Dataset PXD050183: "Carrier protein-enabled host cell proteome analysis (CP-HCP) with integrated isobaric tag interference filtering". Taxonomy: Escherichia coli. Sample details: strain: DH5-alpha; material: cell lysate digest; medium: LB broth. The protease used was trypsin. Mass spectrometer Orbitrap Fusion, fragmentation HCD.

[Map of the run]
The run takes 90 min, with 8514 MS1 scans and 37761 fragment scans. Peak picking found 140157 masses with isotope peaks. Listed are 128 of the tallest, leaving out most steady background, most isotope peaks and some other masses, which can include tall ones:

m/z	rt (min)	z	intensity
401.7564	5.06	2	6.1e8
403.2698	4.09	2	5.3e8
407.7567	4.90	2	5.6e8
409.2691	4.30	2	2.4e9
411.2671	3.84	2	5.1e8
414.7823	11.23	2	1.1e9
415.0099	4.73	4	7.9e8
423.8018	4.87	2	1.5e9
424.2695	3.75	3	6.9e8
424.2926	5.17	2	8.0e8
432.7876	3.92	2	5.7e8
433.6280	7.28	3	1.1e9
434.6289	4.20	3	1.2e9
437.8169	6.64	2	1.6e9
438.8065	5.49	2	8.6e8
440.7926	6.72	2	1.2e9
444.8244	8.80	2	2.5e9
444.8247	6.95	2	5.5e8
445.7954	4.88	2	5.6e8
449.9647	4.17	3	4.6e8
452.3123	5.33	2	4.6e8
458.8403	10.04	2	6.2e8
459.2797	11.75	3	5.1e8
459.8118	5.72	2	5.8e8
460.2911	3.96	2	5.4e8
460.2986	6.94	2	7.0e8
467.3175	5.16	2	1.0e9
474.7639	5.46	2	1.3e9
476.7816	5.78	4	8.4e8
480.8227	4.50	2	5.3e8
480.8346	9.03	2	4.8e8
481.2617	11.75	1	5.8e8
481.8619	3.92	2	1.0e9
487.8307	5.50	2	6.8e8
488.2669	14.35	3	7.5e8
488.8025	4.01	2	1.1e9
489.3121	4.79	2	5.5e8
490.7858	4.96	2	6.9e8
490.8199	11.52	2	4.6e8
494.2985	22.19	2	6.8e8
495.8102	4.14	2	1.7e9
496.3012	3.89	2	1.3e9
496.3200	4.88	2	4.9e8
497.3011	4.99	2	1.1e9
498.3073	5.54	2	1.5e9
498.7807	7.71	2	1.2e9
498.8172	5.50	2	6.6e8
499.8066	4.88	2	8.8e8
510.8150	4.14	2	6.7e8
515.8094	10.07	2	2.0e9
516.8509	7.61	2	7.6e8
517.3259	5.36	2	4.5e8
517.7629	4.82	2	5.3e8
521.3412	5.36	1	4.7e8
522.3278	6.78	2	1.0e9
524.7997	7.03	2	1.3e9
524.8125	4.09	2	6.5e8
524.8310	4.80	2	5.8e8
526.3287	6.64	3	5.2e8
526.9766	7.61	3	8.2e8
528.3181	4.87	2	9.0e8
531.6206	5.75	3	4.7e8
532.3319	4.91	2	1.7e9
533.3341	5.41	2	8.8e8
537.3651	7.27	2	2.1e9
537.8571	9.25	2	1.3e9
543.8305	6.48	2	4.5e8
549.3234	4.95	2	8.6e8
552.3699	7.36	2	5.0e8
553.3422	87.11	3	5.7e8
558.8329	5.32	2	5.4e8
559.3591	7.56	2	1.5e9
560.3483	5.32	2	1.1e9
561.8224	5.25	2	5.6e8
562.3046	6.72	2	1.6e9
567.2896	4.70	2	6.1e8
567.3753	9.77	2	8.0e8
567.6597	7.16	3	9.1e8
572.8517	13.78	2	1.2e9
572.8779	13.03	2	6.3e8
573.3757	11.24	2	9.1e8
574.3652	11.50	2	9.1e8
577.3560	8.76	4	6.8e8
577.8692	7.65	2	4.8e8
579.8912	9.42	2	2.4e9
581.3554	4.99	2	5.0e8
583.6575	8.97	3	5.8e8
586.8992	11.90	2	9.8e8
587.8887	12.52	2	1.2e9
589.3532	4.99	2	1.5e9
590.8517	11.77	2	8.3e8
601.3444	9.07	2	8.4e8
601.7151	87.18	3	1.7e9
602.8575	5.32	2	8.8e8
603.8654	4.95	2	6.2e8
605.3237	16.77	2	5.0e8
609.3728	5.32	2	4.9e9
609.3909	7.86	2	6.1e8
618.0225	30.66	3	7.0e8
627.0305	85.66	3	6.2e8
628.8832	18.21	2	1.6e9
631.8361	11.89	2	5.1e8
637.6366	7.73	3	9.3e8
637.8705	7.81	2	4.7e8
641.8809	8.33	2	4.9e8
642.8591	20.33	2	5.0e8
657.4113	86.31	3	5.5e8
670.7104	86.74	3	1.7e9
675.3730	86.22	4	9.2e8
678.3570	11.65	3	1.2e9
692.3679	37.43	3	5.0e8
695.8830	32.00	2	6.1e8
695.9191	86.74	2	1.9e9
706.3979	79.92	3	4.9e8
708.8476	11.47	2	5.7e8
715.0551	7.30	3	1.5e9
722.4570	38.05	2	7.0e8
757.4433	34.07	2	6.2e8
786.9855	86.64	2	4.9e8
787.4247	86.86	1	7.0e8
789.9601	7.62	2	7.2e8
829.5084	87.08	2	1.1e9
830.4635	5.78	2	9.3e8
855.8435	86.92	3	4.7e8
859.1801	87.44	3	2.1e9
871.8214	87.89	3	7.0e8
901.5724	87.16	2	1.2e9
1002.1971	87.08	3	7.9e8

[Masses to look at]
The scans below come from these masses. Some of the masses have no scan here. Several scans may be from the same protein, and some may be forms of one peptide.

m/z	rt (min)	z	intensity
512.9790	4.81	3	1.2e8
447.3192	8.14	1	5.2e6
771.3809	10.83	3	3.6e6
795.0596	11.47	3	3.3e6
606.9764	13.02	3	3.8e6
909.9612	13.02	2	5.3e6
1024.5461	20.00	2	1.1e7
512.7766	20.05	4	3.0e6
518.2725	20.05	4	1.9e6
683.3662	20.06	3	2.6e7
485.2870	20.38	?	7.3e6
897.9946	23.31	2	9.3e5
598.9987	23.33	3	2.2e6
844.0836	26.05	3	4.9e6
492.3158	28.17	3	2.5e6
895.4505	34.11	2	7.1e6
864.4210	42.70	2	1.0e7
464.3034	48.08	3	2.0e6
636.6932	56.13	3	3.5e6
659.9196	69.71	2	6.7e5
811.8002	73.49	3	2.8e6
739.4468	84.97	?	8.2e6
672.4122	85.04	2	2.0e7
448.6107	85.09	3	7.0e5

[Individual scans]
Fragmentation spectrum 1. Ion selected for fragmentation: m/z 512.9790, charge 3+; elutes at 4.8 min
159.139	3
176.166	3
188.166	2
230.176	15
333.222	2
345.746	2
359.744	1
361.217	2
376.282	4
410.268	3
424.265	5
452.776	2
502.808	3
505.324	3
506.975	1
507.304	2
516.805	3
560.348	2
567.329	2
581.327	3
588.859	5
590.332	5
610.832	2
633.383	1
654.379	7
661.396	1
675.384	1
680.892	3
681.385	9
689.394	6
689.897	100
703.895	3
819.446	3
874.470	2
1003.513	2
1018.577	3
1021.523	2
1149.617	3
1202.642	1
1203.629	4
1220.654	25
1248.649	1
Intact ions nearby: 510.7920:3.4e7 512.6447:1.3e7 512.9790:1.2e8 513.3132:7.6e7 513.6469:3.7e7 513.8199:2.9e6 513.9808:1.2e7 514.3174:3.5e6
Peptide matches:
- [TMT6plex]-MK[TMT6plex]EGQEK[TMT6plex] | 90%
Protein: Chaperone protein HtpG (htpG, P0A6Z5)
Peak labels: {"376.282": "y(1)", "505.324": "y(2)", "633.383": "y(3)", "819.446": "y(5)", "588.859": "y(6)^2+", "361.217": "b(1)", "359.744": "b(2)^2+", "424.265": "b(3)^2+", "452.776": "b(4)^2+", "516.805": "b(5)^2+", "581.327": "b(6)^2+", "333.222": "a(1)", "506.975": "parent-H2O^3+", "507.304": "parent-NH3^3+"}

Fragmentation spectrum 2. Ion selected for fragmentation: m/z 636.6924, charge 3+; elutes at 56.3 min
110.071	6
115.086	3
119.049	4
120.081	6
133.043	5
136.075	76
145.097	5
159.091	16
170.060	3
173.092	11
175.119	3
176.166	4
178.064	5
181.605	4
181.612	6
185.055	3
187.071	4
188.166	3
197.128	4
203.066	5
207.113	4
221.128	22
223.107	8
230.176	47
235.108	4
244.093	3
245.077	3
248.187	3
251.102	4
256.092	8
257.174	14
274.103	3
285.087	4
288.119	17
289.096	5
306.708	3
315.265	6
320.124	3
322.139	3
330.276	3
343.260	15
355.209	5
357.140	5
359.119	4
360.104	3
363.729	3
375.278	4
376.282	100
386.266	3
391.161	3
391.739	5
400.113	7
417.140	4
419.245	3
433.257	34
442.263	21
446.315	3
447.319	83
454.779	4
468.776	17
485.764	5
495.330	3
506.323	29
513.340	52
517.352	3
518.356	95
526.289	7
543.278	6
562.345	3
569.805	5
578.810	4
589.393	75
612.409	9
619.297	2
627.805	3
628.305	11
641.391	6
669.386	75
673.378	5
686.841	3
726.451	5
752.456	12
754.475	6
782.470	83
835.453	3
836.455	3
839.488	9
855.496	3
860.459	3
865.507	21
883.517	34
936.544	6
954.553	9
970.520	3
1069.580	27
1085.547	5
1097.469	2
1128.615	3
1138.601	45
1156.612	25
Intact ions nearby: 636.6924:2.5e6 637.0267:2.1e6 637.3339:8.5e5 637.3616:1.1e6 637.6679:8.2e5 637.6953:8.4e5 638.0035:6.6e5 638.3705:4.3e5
Peptide matches:
- [TMT6plex]-IYYITADSYAAAK[TMT6plex] | 99%
Protein: Chaperone protein HtpG (htpG, P0A6Z5)
Peak labels: {"376.282": "y(1)", "447.319": "y(2)", "518.356": "y(3)", "589.393": "y(4)", "752.456": "y(5)", "839.488": "y(6)", "343.260": "b(1)", "506.323": "b(2)", "669.386": "b(3)", "782.470": "b(4)", "883.517": "b(5)", "954.553": "b(6)", "1069.580": "b(7)", "1156.612": "b(8)", "865.507": "b(5)-H2O", "936.544": "b(6)-H2O", "1138.601": "b(8)-H2O", "315.265": "a(1)", "641.391": "a(3)", "754.475": "a(4)", "1128.615": "a(8)", "145.097": "TA-CO internal", "173.092": "TA internal", "185.055": "DS-H2O internal", "187.071": "AD internal", "203.066": "DS internal", "207.113": "YA-CO internal", "223.107": "SY-CO internal", "235.108": "YA internal", "251.102": "SY internal", "256.092": "ADS-H2O internal", "274.103": "ADS internal", "288.119": "TAD internal", "322.139": "SYA internal", "136.075": "immonium Y"}

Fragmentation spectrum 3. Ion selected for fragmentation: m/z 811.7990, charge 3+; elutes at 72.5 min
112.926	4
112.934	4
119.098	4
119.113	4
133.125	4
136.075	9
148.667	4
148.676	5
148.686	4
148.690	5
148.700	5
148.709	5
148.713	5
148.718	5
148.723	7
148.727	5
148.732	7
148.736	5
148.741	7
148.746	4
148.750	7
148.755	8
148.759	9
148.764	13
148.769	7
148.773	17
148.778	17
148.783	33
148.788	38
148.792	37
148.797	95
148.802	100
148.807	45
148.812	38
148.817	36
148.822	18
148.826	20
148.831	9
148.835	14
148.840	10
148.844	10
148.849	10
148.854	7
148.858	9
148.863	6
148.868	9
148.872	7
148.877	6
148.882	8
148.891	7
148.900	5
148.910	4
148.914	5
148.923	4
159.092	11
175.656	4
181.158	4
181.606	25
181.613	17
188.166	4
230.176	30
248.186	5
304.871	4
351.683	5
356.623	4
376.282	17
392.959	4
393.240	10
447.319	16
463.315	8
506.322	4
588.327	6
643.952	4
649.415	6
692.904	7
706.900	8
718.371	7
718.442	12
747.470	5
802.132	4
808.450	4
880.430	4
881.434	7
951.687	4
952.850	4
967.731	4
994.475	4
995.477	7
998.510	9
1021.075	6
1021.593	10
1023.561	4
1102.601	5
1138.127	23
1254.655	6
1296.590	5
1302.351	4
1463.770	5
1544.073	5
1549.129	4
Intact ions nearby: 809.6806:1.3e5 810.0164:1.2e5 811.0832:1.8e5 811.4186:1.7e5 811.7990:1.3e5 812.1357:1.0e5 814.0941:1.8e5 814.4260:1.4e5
Peptide matches:
- [TMT6plex]-YLTEFDGK[TMT6plex]PFQSVSK[TMT6plex] | 55%
Protein: Chaperone protein HtpG (htpG, P0A6Z5), if the peptide is right
Peak labels: {"376.282": "y(1)", "463.315": "y(2)", "649.415": "y(4)", "1021.593": "y(7)", "718.442": "y(9)^2+", "1021.075": "y(14)^2+", "393.240": "b(1)", "506.322": "b(2)", "998.510": "b(6)", "706.900": "b(8)^2+", "136.075": "immonium Y"}

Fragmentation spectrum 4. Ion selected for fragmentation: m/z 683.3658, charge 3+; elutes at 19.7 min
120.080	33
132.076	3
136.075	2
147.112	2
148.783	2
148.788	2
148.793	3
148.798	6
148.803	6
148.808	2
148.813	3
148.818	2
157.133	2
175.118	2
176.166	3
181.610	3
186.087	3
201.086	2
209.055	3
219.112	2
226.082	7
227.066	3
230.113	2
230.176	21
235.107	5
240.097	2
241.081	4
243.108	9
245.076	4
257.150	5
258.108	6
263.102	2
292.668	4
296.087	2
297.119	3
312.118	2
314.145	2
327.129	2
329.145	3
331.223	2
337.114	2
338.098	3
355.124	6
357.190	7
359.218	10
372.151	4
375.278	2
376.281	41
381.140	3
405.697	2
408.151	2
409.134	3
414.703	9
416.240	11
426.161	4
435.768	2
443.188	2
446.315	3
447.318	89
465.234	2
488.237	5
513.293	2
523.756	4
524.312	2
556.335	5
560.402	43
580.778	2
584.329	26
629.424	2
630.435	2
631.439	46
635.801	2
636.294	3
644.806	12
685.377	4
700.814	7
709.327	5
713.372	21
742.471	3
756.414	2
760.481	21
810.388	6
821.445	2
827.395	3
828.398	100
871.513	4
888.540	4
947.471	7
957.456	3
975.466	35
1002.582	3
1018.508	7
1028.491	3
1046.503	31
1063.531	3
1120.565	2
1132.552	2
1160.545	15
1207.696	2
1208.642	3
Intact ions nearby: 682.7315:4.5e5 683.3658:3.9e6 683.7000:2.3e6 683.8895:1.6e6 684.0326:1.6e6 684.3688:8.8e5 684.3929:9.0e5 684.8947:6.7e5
Peptide matches:
- [TMT6plex]-EGPAEDFANQEAIAK[TMT6plex] | 99%
Protein: Chaperone protein HtpG (htpG, P0A6Z5)
Peak labels: {"376.281": "y(1)", "447.318": "y(2)", "560.402": "y(3)", "631.439": "y(4)", "760.481": "y(5)", "888.540": "y(6)", "1002.582": "y(7)", "359.218": "b(1)", "416.240": "b(2)", "513.293": "b(3)", "584.329": "b(4)", "713.372": "b(5)", "828.398": "b(6)", "975.466": "b(7)", "1046.503": "b(8)", "1160.545": "b(9)", "742.471": "y(5)-H2O", "871.513": "y(6)-NH3", "435.768": "y(6)-H2O^2+", "810.388": "b(6)-H2O", "957.456": "b(7)-H2O", "1028.491": "b(8)-H2O", "331.223": "a(1)", "556.335": "a(4)", "685.377": "a(5)", "947.471": "a(7)", "1018.508": "a(8)", "1132.552": "a(9)", "186.087": "AN internal", "201.086": "AE internal", "219.112": "FA internal", "227.066": "ED-H2O internal", "230.113": "QE-CO internal", "235.107": "DF-CO internal", "240.097": "QE-H2O internal", "243.108": "NQ internal", "245.076": "ED internal", "258.108": "QE internal", "263.102": "DF internal", "329.145": "QEA internal", "120.080": "immonium F"}

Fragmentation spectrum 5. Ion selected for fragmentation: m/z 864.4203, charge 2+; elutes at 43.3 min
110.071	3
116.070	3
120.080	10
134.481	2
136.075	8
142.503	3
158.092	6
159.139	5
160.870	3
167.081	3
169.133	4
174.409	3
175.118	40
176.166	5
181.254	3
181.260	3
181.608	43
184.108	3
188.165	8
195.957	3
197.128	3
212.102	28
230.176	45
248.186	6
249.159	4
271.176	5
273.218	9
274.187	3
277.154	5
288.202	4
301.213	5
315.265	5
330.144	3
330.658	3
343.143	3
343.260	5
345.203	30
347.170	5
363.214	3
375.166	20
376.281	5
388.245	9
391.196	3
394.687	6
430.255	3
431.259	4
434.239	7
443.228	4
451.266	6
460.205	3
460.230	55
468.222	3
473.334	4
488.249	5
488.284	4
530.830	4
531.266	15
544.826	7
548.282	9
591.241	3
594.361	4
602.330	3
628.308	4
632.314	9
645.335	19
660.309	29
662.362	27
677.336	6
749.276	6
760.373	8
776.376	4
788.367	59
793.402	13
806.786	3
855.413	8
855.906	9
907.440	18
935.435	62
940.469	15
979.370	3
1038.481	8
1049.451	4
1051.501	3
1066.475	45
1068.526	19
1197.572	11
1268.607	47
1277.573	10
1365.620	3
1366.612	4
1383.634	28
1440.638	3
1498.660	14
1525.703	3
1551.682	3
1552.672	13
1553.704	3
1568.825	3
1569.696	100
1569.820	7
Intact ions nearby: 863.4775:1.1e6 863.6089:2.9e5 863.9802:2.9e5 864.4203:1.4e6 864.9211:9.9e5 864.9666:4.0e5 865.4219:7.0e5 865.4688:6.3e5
Peptide matches:
- [TMT6plex]-DDAEQFMPNYLR | 99%
Protein: Chaperone protein HtpG (htpG, P0A6Z5)
Peak labels: {"175.118": "y(1)", "288.202": "y(2)", "451.266": "y(3)", "662.362": "y(5)", "793.402": "y(6)", "940.469": "y(7)", "1068.526": "y(8)", "1197.572": "y(9)", "1268.607": "y(10)", "1383.634": "y(11)", "345.203": "b(1)", "460.230": "b(2)", "531.266": "b(3)", "660.309": "b(4)", "788.367": "b(5)", "935.435": "b(6)", "1066.475": "b(7)", "1277.573": "b(9)", "1440.638": "b(10)", "1553.704": "b(11)", "158.092": "y(1)-NH3", "271.176": "y(2)-NH3", "434.239": "y(3)-NH3", "548.282": "y(4)-NH3", "645.335": "y(5)-NH3", "776.376": "y(6)-NH3", "1051.501": "y(8)-NH3", "1365.620": "y(11)-H2O", "1366.612": "y(11)-NH3", "1049.451": "b(7)-NH3", "760.373": "a(5)", "907.440": "a(6)", "1038.481": "a(7)", "855.413": "parent-H2O^2+", "855.906": "parent-NH3^2+", "184.108": "PN-CO internal", "212.102": "PN internal", "249.159": "YL-CO internal", "277.154": "YL internal", "343.143": "MPN internal", "375.166": "PNY internal", "391.196": "NYL internal", "488.249": "PNYL internal", "120.080": "immonium F", "136.075": "immonium Y"}

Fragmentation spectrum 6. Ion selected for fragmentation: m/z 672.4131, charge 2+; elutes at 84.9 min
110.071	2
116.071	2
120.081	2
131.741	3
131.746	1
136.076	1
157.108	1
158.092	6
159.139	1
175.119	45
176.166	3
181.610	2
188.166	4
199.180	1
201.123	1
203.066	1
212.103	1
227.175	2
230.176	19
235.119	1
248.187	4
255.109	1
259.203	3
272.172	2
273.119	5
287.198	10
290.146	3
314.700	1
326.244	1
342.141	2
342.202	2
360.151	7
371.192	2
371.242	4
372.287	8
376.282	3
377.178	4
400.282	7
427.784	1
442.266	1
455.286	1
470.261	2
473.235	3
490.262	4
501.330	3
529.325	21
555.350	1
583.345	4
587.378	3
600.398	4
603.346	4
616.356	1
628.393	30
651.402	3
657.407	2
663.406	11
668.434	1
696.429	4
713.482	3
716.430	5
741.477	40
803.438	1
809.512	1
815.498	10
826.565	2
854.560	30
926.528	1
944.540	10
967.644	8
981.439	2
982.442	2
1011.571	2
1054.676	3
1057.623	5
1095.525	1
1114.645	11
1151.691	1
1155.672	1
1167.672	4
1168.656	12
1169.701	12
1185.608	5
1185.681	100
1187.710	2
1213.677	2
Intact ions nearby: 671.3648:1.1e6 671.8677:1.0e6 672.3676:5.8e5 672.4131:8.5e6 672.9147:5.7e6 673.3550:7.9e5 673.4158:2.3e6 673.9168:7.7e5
Peptide matches:
- [TMT6plex]-GIEVLLLSDR | 99%
Protein: Chaperone protein HtpG (htpG, P0A6Z5)
Peak labels: {"175.119": "y(1)", "290.146": "y(2)", "377.178": "y(3)", "490.262": "y(4)", "603.346": "y(5)", "716.430": "y(6)", "815.498": "y(7)", "944.540": "y(8)", "1057.623": "y(9)", "529.325": "b(3)", "628.393": "b(4)", "741.477": "b(5)", "854.560": "b(6)", "967.644": "b(7)", "1054.676": "b(8)", "1169.701": "b(9)", "157.108": "y(1)-H2O", "158.092": "y(1)-NH3", "273.119": "y(2)-NH3", "360.151": "y(3)-NH3", "473.235": "y(4)-NH3", "926.528": "y(8)-H2O", "1151.691": "b(9)-H2O", "501.330": "a(3)", "826.565": "a(6)", "663.406": "parent-H2O^2+", "199.180": "LL-CO internal", "201.123": "LS internal", "203.066": "SD internal", "227.175": "LL internal", "326.244": "VLL internal", "342.202": "IEV internal", "455.286": "IEVL internal"}

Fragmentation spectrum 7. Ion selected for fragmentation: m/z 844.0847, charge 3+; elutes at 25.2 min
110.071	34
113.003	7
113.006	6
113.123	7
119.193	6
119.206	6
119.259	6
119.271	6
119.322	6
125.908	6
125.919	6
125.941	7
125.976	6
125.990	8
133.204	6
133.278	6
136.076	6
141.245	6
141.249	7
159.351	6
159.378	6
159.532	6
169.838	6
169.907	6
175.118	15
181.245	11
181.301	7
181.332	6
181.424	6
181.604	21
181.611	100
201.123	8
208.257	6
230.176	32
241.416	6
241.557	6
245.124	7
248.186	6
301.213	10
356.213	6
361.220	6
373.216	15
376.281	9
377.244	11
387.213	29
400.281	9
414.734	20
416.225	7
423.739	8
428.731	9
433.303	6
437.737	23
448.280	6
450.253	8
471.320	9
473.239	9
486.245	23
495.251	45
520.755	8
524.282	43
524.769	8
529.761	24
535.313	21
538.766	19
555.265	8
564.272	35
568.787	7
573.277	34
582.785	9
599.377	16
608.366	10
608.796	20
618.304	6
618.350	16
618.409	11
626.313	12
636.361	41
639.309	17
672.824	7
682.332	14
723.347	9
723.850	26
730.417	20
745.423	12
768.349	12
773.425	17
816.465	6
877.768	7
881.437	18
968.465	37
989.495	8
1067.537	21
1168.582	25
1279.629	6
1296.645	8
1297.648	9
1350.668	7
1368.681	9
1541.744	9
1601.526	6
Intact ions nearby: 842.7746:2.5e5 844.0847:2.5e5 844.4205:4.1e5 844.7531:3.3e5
Peptide matches:
- [TMT6plex]-FASTHTDSSAQTVSLEDYVSR | 99%
Protein: Chaperone protein HtpG (htpG, P0A6Z5)
Peak labels: {"175.118": "y(1)", "361.220": "y(3)", "524.282": "y(4)", "639.309": "y(5)", "768.349": "y(6)", "881.437": "y(7)", "968.465": "y(8)", "1067.537": "y(9)", "1168.582": "y(10)", "1296.645": "y(11)", "1541.744": "y(14)", "377.244": "b(1)", "448.280": "b(2)", "535.313": "b(3)", "636.361": "b(4)", "773.425": "b(5)", "387.213": "b(5)^2+", "437.737": "b(6)^2+", "989.495": "b(7)", "495.251": "b(7)^2+", "538.766": "b(8)^2+", "245.124": "y(2)-NH3", "1279.629": "y(11)-NH3", "1350.668": "y(12)-NH3", "618.350": "b(4)-H2O", "428.731": "b(6)-H2O^2+", "486.245": "b(7)-H2O^2+", "529.761": "b(8)-H2O^2+", "573.277": "b(9)-H2O^2+", "608.796": "b(10)-H2O^2+", "672.824": "b(11)-H2O^2+", "723.347": "b(12)-H2O^2+", "723.850": "b(12)-NH3^2+", "608.366": "a(4)", "745.423": "a(5)", "201.123": "TV internal", "110.071": "immonium H", "136.076": "immonium Y", "1297.648": "y(11) M+1"}

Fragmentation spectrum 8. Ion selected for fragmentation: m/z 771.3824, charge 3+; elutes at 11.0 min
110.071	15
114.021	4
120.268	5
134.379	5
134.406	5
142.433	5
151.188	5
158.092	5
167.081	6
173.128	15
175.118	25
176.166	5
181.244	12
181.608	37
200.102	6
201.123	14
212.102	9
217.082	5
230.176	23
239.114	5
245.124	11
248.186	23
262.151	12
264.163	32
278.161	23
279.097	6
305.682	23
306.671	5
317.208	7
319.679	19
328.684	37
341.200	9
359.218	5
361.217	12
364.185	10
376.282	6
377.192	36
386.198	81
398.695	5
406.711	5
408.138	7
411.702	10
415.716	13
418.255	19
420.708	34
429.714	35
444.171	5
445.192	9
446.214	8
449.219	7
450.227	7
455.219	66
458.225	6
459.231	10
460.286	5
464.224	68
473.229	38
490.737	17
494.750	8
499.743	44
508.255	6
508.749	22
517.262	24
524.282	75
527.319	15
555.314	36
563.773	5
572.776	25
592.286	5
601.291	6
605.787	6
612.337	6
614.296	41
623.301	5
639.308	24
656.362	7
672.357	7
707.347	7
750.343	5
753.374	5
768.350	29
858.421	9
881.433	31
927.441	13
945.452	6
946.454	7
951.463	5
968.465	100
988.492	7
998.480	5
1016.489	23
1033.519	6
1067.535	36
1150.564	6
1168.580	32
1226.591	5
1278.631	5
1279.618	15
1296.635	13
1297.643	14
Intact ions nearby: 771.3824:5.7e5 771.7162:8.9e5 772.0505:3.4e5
Relative to scan 7, the neutral mass is about 218.11 Da lighter. Recurring here: scan 7's y(4), y(5), y(6), y(7), y(8), y(9), y(10) and y(11). Moved by the same mass, divided by the ion's charge: that scan's b(3) to 317.208 (b(1) here), b(4) to 418.255 (b(2) here), b(5) to 555.314 (b(3) here), b(5)^2+ to 278.161 (b(3)^2+ here), b(6)^2+ to 328.684 (b(4)^2+ here).
Peptide matches:
- [TMT6plex]-STHTDSSAQTVSLEDYVSR | 99%
Protein: Chaperone protein HtpG (htpG, P0A6Z5)
Peak labels: {"175.118": "y(1)", "262.151": "y(2)", "361.217": "y(3)", "524.282": "y(4)", "639.308": "y(5)", "768.350": "y(6)", "881.433": "y(7)", "968.465": "y(8)", "1067.535": "y(9)", "1168.580": "y(10)", "1296.635": "y(11)", "998.480": "y(18)^2+", "317.208": "b(1)", "418.255": "b(2)", "555.314": "b(3)", "278.161": "b(3)^2+", "656.362": "b(4)", "328.684": "b(4)^2+", "386.198": "b(5)^2+", "858.421": "b(6)", "429.714": "b(6)^2+", "945.452": "b(7)", "473.229": "b(7)^2+", "1016.489": "b(8)", "508.749": "b(8)^2+", "572.776": "b(9)^2+", "623.301": "b(10)^2+", "158.092": "y(1)-NH3", "245.124": "y(2)-NH3", "750.343": "y(6)-H2O", "1150.564": "y(10)-H2O", "1278.631": "y(11)-H2O", "1279.618": "y(11)-NH3", "319.679": "b(4)-H2O^2+", "753.374": "b(5)-H2O", "377.192": "b(5)-H2O^2+", "420.708": "b(6)-H2O^2+", "927.441": "b(7)-H2O", "464.224": "b(7)-H2O^2+", "499.743": "b(8)-H2O^2+", "563.773": "b(9)-H2O^2+", "614.296": "b(10)-H2O^2+", "707.347": "b(12)-H2O^2+", "527.319": "a(3)", "988.492": "a(8)", "173.128": "TV-CO internal", "200.102": "AQ internal", "201.123": "TV internal", "217.082": "TD internal", "239.114": "TH internal", "279.097": "DY internal", "445.192": "SLED internal", "110.071": "immonium H", "946.454": "b(7) M+1", "1297.643": "y(11) M+1"}

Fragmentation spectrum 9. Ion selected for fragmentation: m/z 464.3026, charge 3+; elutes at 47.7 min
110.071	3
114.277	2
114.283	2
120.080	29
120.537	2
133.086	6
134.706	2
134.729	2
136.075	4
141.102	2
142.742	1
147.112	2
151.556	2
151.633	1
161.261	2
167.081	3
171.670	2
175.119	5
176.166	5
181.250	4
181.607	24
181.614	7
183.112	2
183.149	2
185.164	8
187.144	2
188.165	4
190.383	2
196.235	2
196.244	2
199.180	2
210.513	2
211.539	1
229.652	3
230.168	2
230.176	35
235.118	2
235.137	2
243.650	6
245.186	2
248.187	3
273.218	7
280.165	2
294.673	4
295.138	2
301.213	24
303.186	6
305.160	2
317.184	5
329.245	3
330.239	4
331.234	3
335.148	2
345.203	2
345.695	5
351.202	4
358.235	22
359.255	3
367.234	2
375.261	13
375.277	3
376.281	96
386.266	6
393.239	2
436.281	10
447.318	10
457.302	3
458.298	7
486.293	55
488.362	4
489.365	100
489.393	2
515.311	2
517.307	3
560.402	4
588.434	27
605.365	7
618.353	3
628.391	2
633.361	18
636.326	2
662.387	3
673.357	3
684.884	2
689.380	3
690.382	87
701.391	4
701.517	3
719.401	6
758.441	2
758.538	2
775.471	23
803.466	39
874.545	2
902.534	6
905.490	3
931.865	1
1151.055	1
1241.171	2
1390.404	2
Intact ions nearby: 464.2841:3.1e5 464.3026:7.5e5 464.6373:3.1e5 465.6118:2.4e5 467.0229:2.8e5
Peptide matches:
- [TMT6plex]-QQFGLVLK[TMT6plex] | 99%
Protein: Chaperone protein HtpG (htpG, P0A6Z5)
Peak labels: {"376.281": "y(1)", "489.365": "y(2)", "245.186": "y(2)^2+", "588.434": "y(3)", "701.517": "y(4)", "758.538": "y(5)", "358.235": "b(1)", "486.293": "b(2)", "633.361": "b(3)", "690.382": "b(4)", "803.466": "b(5)", "902.534": "b(6)", "359.255": "y(1)-NH3", "673.357": "b(4)-NH3", "330.239": "a(1)", "605.365": "a(3)", "662.387": "a(4)", "775.471": "a(5)", "874.545": "a(6)", "458.298": "parent-H2O^3+", "120.080": "immonium F"}

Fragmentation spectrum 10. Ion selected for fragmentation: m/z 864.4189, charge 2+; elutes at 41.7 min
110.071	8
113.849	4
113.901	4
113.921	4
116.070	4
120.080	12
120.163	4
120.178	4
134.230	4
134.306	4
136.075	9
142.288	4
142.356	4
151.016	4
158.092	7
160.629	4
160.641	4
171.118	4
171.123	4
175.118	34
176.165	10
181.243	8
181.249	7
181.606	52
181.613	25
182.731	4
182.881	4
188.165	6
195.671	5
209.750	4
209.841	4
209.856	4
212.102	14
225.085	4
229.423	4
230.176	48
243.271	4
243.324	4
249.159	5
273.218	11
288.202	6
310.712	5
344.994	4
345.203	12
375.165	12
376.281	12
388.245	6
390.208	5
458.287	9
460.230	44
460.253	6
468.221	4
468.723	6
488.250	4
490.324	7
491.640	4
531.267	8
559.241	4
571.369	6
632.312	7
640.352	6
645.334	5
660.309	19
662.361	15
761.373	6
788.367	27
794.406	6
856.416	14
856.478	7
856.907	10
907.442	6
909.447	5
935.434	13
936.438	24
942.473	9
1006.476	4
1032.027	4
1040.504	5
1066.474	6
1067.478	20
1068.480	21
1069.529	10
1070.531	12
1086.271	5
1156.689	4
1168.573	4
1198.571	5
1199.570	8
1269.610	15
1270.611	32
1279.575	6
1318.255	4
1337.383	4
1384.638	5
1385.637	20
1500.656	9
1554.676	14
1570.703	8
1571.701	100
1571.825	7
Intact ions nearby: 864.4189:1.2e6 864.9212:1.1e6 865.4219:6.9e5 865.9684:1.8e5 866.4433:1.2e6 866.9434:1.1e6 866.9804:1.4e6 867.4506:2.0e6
Same precursor as scan 5, but 2 min earlier. Shared peaks include scan 5's b(3), b(4), b(5), b(6), b(7), y(1), y(2) and y(5).
Peptide matches:
- [TMT6plex]-DDAEQFMPNYLR | 99%
Protein: Chaperone protein HtpG (htpG, P0A6Z5)
Peak labels: {"175.118": "y(1)", "288.202": "y(2)", "662.361": "y(5)", "345.203": "b(1)", "460.230": "b(2)", "531.267": "b(3)", "660.309": "b(4)", "788.367": "b(5)", "935.434": "b(6)", "1066.474": "b(7)", "158.092": "y(1)-NH3", "645.334": "y(5)-NH3", "632.312": "a(4)", "907.442": "a(6)", "375.165": "PNY internal", "488.250": "PNYL internal", "120.080": "immonium F", "136.075": "immonium Y"}

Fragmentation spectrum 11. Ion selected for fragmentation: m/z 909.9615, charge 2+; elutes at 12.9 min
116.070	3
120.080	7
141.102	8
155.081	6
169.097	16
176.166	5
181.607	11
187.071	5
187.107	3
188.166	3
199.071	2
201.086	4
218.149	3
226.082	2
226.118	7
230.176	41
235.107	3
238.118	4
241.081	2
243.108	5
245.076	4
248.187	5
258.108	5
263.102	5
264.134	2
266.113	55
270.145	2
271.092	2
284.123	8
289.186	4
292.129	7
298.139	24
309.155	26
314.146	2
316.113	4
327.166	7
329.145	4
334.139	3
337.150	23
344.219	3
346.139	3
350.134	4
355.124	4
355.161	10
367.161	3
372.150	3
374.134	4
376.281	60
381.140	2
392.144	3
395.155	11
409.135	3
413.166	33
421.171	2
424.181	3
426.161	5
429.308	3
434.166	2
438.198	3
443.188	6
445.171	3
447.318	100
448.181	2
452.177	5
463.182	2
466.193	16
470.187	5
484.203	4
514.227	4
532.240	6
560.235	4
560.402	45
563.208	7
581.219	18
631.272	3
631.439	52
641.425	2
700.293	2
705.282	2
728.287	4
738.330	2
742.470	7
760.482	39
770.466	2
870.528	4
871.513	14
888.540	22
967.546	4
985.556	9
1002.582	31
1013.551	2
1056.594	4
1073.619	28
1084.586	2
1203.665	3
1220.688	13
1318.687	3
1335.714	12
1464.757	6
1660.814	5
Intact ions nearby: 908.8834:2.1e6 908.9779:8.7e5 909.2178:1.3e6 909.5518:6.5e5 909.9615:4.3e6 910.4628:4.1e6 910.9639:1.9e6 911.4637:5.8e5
Relative to scan 4, the neutral mass is about 229.17 Da lighter. The peaks in common include that scan's y(1), y(2), y(3), y(4), y(5), y(6) and y(7). Moved by the same mass: scan 4's b(2) to 187.071, b(3) to 284.123, b(4) to 355.161, b(5) to 484.203.
Peptide matches:
- EGPAEDFANQEAIAK[TMT6plex] | 99%
Protein: Chaperone protein HtpG (htpG, P0A6Z5)
Peak labels: {"376.281": "y(1)", "447.318": "y(2)", "560.402": "y(3)", "631.439": "y(4)", "760.482": "y(5)", "888.540": "y(6)", "1002.582": "y(7)", "1073.619": "y(8)", "1220.688": "y(9)", "1335.714": "y(10)", "1464.757": "y(11)", "187.071": "b(2)", "284.123": "b(3)", "355.161": "b(4)", "484.203": "b(5)", "742.470": "y(5)-H2O", "870.528": "y(6)-H2O", "871.513": "y(6)-NH3", "985.556": "y(7)-NH3", "1056.594": "y(8)-NH3", "1203.665": "y(9)-NH3", "1318.687": "y(10)-NH3", "266.113": "b(3)-H2O", "337.150": "b(4)-H2O", "466.193": "b(5)-H2O", "581.219": "b(6)-H2O", "728.287": "b(7)-H2O", "327.166": "a(4)", "141.102": "PA-CO internal", "155.081": "GP internal", "169.097": "PA internal", "201.086": "AE internal", "226.118": "GPA internal", "235.107": "DF-CO internal", "243.108": "NQ internal", "245.076": "ED internal", "258.108": "QE internal", "263.102": "DF internal", "298.139": "PAE internal", "314.146": "ANQ internal", "316.113": "AED internal", "329.145": "QEA internal", "334.139": "DFA internal", "372.150": "NQE internal", "374.134": "EDF-H2O internal", "392.144": "EDF internal", "413.166": "PAED internal", "443.188": "ANQE internal", "448.181": "DFAN internal", "463.182": "AEDF internal", "560.235": "PAEDF internal", "631.272": "PAEDFA internal", "120.080": "immonium F"}

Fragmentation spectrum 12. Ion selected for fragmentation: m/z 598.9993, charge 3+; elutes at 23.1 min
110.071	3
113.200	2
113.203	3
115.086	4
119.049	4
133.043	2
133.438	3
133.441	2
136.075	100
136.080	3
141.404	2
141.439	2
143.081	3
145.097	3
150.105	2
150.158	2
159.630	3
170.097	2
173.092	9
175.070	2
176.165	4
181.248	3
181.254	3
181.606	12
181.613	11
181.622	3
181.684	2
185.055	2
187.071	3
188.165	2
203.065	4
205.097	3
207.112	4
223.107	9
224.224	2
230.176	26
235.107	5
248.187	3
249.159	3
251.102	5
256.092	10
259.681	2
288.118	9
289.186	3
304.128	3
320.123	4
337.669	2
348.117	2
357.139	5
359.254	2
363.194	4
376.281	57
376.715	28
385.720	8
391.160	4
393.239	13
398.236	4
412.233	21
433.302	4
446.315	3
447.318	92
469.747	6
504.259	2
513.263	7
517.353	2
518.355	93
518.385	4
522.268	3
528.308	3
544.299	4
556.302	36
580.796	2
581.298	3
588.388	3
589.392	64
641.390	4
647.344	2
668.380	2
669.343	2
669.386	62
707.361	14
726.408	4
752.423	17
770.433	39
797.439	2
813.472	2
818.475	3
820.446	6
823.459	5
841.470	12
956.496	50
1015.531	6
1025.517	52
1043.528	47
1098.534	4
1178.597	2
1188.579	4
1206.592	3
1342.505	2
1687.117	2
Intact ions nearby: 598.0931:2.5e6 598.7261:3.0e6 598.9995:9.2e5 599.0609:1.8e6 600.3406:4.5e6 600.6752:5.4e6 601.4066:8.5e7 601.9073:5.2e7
Against scan 2, this peptide measures about 113.08 Da lighter. Recurring here: scan 2's y(1), y(2), y(3) and y(4). Moved by the same mass: that scan's b(2) to 393.239 (b(1) here), b(3) to 556.302 (b(2) here), b(4) to 669.386 (b(3) here), b(5) to 770.433 (b(4) here), b(6) to 841.470 (b(5) here).
Peptide matches:
- [TMT6plex]-YYITADSYAAAK[TMT6plex] | 99%
Protein: Chaperone protein HtpG (htpG, P0A6Z5)
Peak labels: {"376.281": "y(1)", "447.318": "y(2)", "518.355": "y(3)", "259.681": "y(3)^2+", "589.392": "y(4)", "393.239": "b(1)", "556.302": "b(2)", "669.386": "b(3)", "770.433": "b(4)", "841.470": "b(5)", "956.496": "b(6)", "1043.528": "b(7)", "1206.592": "b(8)", "359.254": "y(1)-NH3", "752.423": "b(4)-H2O", "823.459": "b(5)-H2O", "1025.517": "b(7)-H2O", "1188.579": "b(8)-H2O", "528.308": "a(2)", "641.390": "a(3)", "813.472": "a(5)", "1015.531": "a(7)", "1178.597": "a(8)", "115.086": "AA-CO internal", "143.081": "AA internal", "145.097": "TA-CO internal", "173.092": "TA internal", "187.071": "AD internal", "235.107": "YA internal", "251.102": "SY internal", "136.075": "immonium Y"}

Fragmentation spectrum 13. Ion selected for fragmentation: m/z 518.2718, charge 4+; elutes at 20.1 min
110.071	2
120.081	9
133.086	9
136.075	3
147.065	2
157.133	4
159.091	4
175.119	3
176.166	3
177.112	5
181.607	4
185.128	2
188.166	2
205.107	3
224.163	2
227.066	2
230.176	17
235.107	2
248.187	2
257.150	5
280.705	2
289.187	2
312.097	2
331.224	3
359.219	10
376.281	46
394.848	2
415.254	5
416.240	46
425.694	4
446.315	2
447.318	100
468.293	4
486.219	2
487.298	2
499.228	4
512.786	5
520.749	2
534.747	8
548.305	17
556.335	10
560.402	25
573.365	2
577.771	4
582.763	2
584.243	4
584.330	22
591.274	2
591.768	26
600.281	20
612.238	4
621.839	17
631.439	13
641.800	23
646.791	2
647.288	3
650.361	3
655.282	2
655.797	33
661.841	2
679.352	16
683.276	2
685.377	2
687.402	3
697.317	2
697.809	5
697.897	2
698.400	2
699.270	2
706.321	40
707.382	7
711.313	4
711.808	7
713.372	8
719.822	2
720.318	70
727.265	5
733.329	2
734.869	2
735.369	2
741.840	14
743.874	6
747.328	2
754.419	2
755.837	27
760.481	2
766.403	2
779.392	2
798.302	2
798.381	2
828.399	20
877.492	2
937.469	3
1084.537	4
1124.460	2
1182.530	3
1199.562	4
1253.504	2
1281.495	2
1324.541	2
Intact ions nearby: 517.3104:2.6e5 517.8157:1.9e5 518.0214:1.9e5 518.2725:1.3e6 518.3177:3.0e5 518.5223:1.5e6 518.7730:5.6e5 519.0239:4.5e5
Peptide matches: no peptide assigned

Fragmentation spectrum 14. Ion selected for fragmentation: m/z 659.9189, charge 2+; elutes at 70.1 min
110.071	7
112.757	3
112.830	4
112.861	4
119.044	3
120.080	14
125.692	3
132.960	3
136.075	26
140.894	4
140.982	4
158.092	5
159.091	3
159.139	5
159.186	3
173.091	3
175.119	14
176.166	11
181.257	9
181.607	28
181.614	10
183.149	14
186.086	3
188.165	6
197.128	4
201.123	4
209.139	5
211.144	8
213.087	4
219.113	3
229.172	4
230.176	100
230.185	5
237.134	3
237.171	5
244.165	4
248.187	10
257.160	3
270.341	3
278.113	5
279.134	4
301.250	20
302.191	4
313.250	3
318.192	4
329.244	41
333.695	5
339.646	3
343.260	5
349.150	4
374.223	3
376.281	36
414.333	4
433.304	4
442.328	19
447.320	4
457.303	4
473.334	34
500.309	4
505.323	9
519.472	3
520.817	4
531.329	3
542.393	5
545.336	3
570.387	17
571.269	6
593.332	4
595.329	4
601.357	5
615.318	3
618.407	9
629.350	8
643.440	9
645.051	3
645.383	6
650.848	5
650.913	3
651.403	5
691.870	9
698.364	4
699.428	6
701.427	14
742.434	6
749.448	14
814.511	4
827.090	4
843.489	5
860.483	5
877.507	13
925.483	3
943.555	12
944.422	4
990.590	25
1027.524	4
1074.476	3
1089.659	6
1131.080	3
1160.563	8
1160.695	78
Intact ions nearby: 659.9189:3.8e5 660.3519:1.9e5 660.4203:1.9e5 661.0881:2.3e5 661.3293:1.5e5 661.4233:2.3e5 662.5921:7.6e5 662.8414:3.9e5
Peptide matches:
- [TMT6plex]-VLQMLEK[TMT6plex] | 99%
Protein: Chaperone protein HtpG (htpG, P0A6Z5)
Peak labels: {"376.281": "y(1)", "505.323": "y(2)", "618.407": "y(3)", "749.448": "y(4)", "877.507": "y(5)", "990.590": "y(6)", "329.244": "b(1)", "442.328": "b(2)", "570.387": "b(3)", "701.427": "b(4)", "814.511": "b(5)", "943.555": "b(6)", "860.483": "y(5)-NH3", "301.250": "a(1)", "414.333": "a(2)", "542.393": "a(3)", "650.913": "parent-H2O^2+", "651.403": "parent-NH3^2+"}

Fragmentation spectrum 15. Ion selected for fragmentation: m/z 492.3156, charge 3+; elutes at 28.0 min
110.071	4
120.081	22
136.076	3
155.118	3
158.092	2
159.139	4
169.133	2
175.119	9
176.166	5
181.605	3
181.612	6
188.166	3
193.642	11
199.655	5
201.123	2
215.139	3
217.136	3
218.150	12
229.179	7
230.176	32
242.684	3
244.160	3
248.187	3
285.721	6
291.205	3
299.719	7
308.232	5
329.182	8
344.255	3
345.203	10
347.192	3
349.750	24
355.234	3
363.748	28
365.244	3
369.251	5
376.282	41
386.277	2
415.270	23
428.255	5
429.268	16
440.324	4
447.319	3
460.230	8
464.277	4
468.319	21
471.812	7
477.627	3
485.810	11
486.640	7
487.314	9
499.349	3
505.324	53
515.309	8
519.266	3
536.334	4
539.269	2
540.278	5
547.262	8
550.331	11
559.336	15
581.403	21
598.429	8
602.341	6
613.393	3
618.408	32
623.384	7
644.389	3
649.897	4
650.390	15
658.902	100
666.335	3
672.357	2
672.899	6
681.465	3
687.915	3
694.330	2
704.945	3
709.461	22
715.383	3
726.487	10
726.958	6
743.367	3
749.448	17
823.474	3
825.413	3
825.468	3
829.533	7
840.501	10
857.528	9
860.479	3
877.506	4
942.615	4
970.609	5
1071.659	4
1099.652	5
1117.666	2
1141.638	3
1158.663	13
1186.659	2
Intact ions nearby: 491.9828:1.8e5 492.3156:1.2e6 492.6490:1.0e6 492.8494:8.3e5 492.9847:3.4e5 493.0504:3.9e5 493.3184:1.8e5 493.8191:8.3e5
Against scan 14, the neutral mass is about 156.10 Da heavier. The peaks in common include that scan's y(1), y(2), y(3), y(4) and y(5). Moved by the same mass: that scan's b(2) to 598.429 (b(3) here), b(3) to 726.487 (b(4) here), b(4) to 857.528 (b(5) here), b(5) to 970.609 (b(6) here), b(6) to 1099.652 (b(7) here).
Peptide matches:
- [TMT6plex]-RVLQMLEK[TMT6plex] | 99%
Protein: Chaperone protein HtpG (htpG, P0A6Z5)
Peak labels: {"376.282": "y(1)", "505.324": "y(2)", "618.408": "y(3)", "749.448": "y(4)", "877.506": "y(5)", "386.277": "b(1)", "193.642": "b(1)^2+", "598.429": "b(3)", "299.719": "b(3)^2+", "726.487": "b(4)", "363.748": "b(4)^2+", "857.528": "b(5)", "429.268": "b(5)^2+", "970.609": "b(6)", "485.810": "b(6)^2+", "1099.652": "b(7)", "550.331": "b(7)^2+", "487.314": "y(2)-H2O", "244.160": "y(2)-H2O^2+", "860.479": "y(5)-NH3", "1071.659": "y(7)-H2O", "536.334": "y(7)-H2O^2+", "468.319": "b(2)-NH3", "581.403": "b(3)-NH3", "291.205": "b(3)-NH3^2+", "709.461": "b(4)-NH3", "355.234": "b(4)-NH3^2+", "840.501": "b(5)-NH3", "829.533": "a(5)", "942.615": "a(6)", "486.640": "parent-NH3^3+"}

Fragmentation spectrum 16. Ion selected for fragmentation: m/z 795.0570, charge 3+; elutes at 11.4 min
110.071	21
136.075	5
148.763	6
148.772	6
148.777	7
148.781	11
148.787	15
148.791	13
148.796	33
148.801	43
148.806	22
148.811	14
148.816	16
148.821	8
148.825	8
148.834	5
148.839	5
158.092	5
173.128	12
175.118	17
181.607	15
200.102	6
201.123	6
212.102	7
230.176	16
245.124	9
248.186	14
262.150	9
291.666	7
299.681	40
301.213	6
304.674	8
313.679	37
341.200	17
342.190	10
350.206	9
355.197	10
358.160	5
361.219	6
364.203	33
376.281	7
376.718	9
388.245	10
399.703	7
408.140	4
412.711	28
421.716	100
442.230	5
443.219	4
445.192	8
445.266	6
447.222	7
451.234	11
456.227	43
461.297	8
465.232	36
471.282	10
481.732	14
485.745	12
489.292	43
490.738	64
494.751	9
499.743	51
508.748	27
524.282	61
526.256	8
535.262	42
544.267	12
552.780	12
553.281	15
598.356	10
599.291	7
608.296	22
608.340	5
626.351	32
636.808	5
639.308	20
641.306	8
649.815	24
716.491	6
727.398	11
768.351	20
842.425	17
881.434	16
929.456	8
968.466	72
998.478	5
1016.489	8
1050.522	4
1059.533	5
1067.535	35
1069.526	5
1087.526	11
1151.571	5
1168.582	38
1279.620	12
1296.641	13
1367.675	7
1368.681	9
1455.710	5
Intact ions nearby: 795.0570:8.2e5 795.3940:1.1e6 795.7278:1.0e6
Against scan 8, this peptide measures about 71.02 Da heavier. The peaks in common include scan 8's y(5), y(6), y(7), y(8), y(9), y(10), y(11) and y(18)^2+. Moved by the same mass, divided by the ion's charge: that scan's b(3) to 626.351 (b(4) here), b(3)^2+ to 313.679 (b(4)^2+ here), b(4) to 727.398 (b(5) here), b(4)^2+ to 364.203 (b(5)^2+ here), b(5)^2+ to 421.716 (b(6)^2+ here).
Peptide matches:
- [TMT6plex]-ASTHTDSSAQTVSLEDYVSR | 99%
Protein: Chaperone protein HtpG (htpG, P0A6Z5)
Peak labels: {"175.118": "y(1)", "262.150": "y(2)", "361.219": "y(3)", "524.282": "y(4)", "639.308": "y(5)", "768.351": "y(6)", "881.434": "y(7)", "968.466": "y(8)", "1067.535": "y(9)", "1168.582": "y(10)", "1296.641": "y(11)", "1367.675": "y(12)", "998.478": "y(18)^2+", "301.213": "b(1)", "388.245": "b(2)", "489.292": "b(3)", "626.351": "b(4)", "313.679": "b(4)^2+", "727.398": "b(5)", "364.203": "b(5)^2+", "842.425": "b(6)", "421.716": "b(6)^2+", "929.456": "b(7)", "465.232": "b(7)^2+", "1016.489": "b(8)", "508.748": "b(8)^2+", "1087.526": "b(9)", "544.267": "b(9)^2+", "608.296": "b(10)^2+", "158.092": "y(1)-NH3", "245.124": "y(2)-NH3", "1050.522": "y(9)-NH3", "1151.571": "y(10)-NH3", "1279.620": "y(11)-NH3", "471.282": "b(3)-H2O", "608.340": "b(4)-H2O", "304.674": "b(4)-H2O^2+", "355.197": "b(5)-H2O^2+", "412.711": "b(6)-H2O^2+", "456.227": "b(7)-H2O^2+", "499.743": "b(8)-H2O^2+", "1069.526": "b(9)-H2O", "535.262": "b(9)-H2O^2+", "599.291": "b(10)-H2O^2+", "649.815": "b(11)-H2O^2+", "461.297": "a(3)", "598.356": "a(4)", "1059.533": "a(9)", "173.128": "TV-CO internal", "200.102": "AQ internal", "201.123": "TV internal", "358.160": "LED internal", "408.140": "EDY internal", "445.192": "SLED internal", "110.071": "immonium H", "136.075": "immonium Y", "1368.681": "y(12) M+1"}

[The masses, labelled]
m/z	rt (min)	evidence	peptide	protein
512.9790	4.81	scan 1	[TMT6plex]-MK[TMT6plex]EGQEK[TMT6plex]	htpG
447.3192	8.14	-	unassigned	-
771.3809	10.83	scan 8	[TMT6plex]-STHTDSSAQTVSLEDYVSR	htpG
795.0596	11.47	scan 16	[TMT6plex]-ASTHTDSSAQTVSLEDYVSR	htpG
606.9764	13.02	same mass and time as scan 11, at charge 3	EGPAEDFANQEAIAK[TMT6plex]	htpG
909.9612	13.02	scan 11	EGPAEDFANQEAIAK[TMT6plex]	htpG
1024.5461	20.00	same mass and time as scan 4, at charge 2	[TMT6plex]-EGPAEDFANQEAIAK[TMT6plex]	htpG
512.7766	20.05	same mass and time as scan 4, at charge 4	[TMT6plex]-EGPAEDFANQEAIAK[TMT6plex]	htpG
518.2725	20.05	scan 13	unassigned	-
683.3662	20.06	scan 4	[TMT6plex]-EGPAEDFANQEAIAK[TMT6plex]	htpG
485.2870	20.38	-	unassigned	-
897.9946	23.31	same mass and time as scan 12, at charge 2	[TMT6plex]-YYITADSYAAAK[TMT6plex]	htpG
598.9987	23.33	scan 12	[TMT6plex]-YYITADSYAAAK[TMT6plex]	htpG
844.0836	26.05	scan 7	[TMT6plex]-FASTHTDSSAQTVSLEDYVSR	htpG
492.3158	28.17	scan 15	[TMT6plex]-RVLQMLEK[TMT6plex]	htpG
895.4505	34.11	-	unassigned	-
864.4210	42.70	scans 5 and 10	[TMT6plex]-DDAEQFMPNYLR	htpG
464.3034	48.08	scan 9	[TMT6plex]-QQFGLVLK[TMT6plex]	htpG
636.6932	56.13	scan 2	[TMT6plex]-IYYITADSYAAAK[TMT6plex]	htpG
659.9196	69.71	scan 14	[TMT6plex]-VLQMLEK[TMT6plex]	htpG
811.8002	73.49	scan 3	[TMT6plex]-YLTEFDGK[TMT6plex]PFQSVSK[TMT6plex] (uncertain)	htpG, if the peptide is right
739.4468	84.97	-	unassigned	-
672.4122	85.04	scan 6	[TMT6plex]-GIEVLLLSDR	htpG
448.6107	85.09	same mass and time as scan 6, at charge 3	[TMT6plex]-GIEVLLLSDR	htpG

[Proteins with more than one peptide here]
- Scans 1, 2, 4, 5, 6, 7, 8, 9, 10, 11, 12, 14, 15 and 16: 12 peptides of Chaperone protein HtpG (htpG, P0A6Z5). These scans cover residues 308-319, 355-362, 376-398, 402-442 and 454-463 of its 624 residues. Scan 3 may belong here too.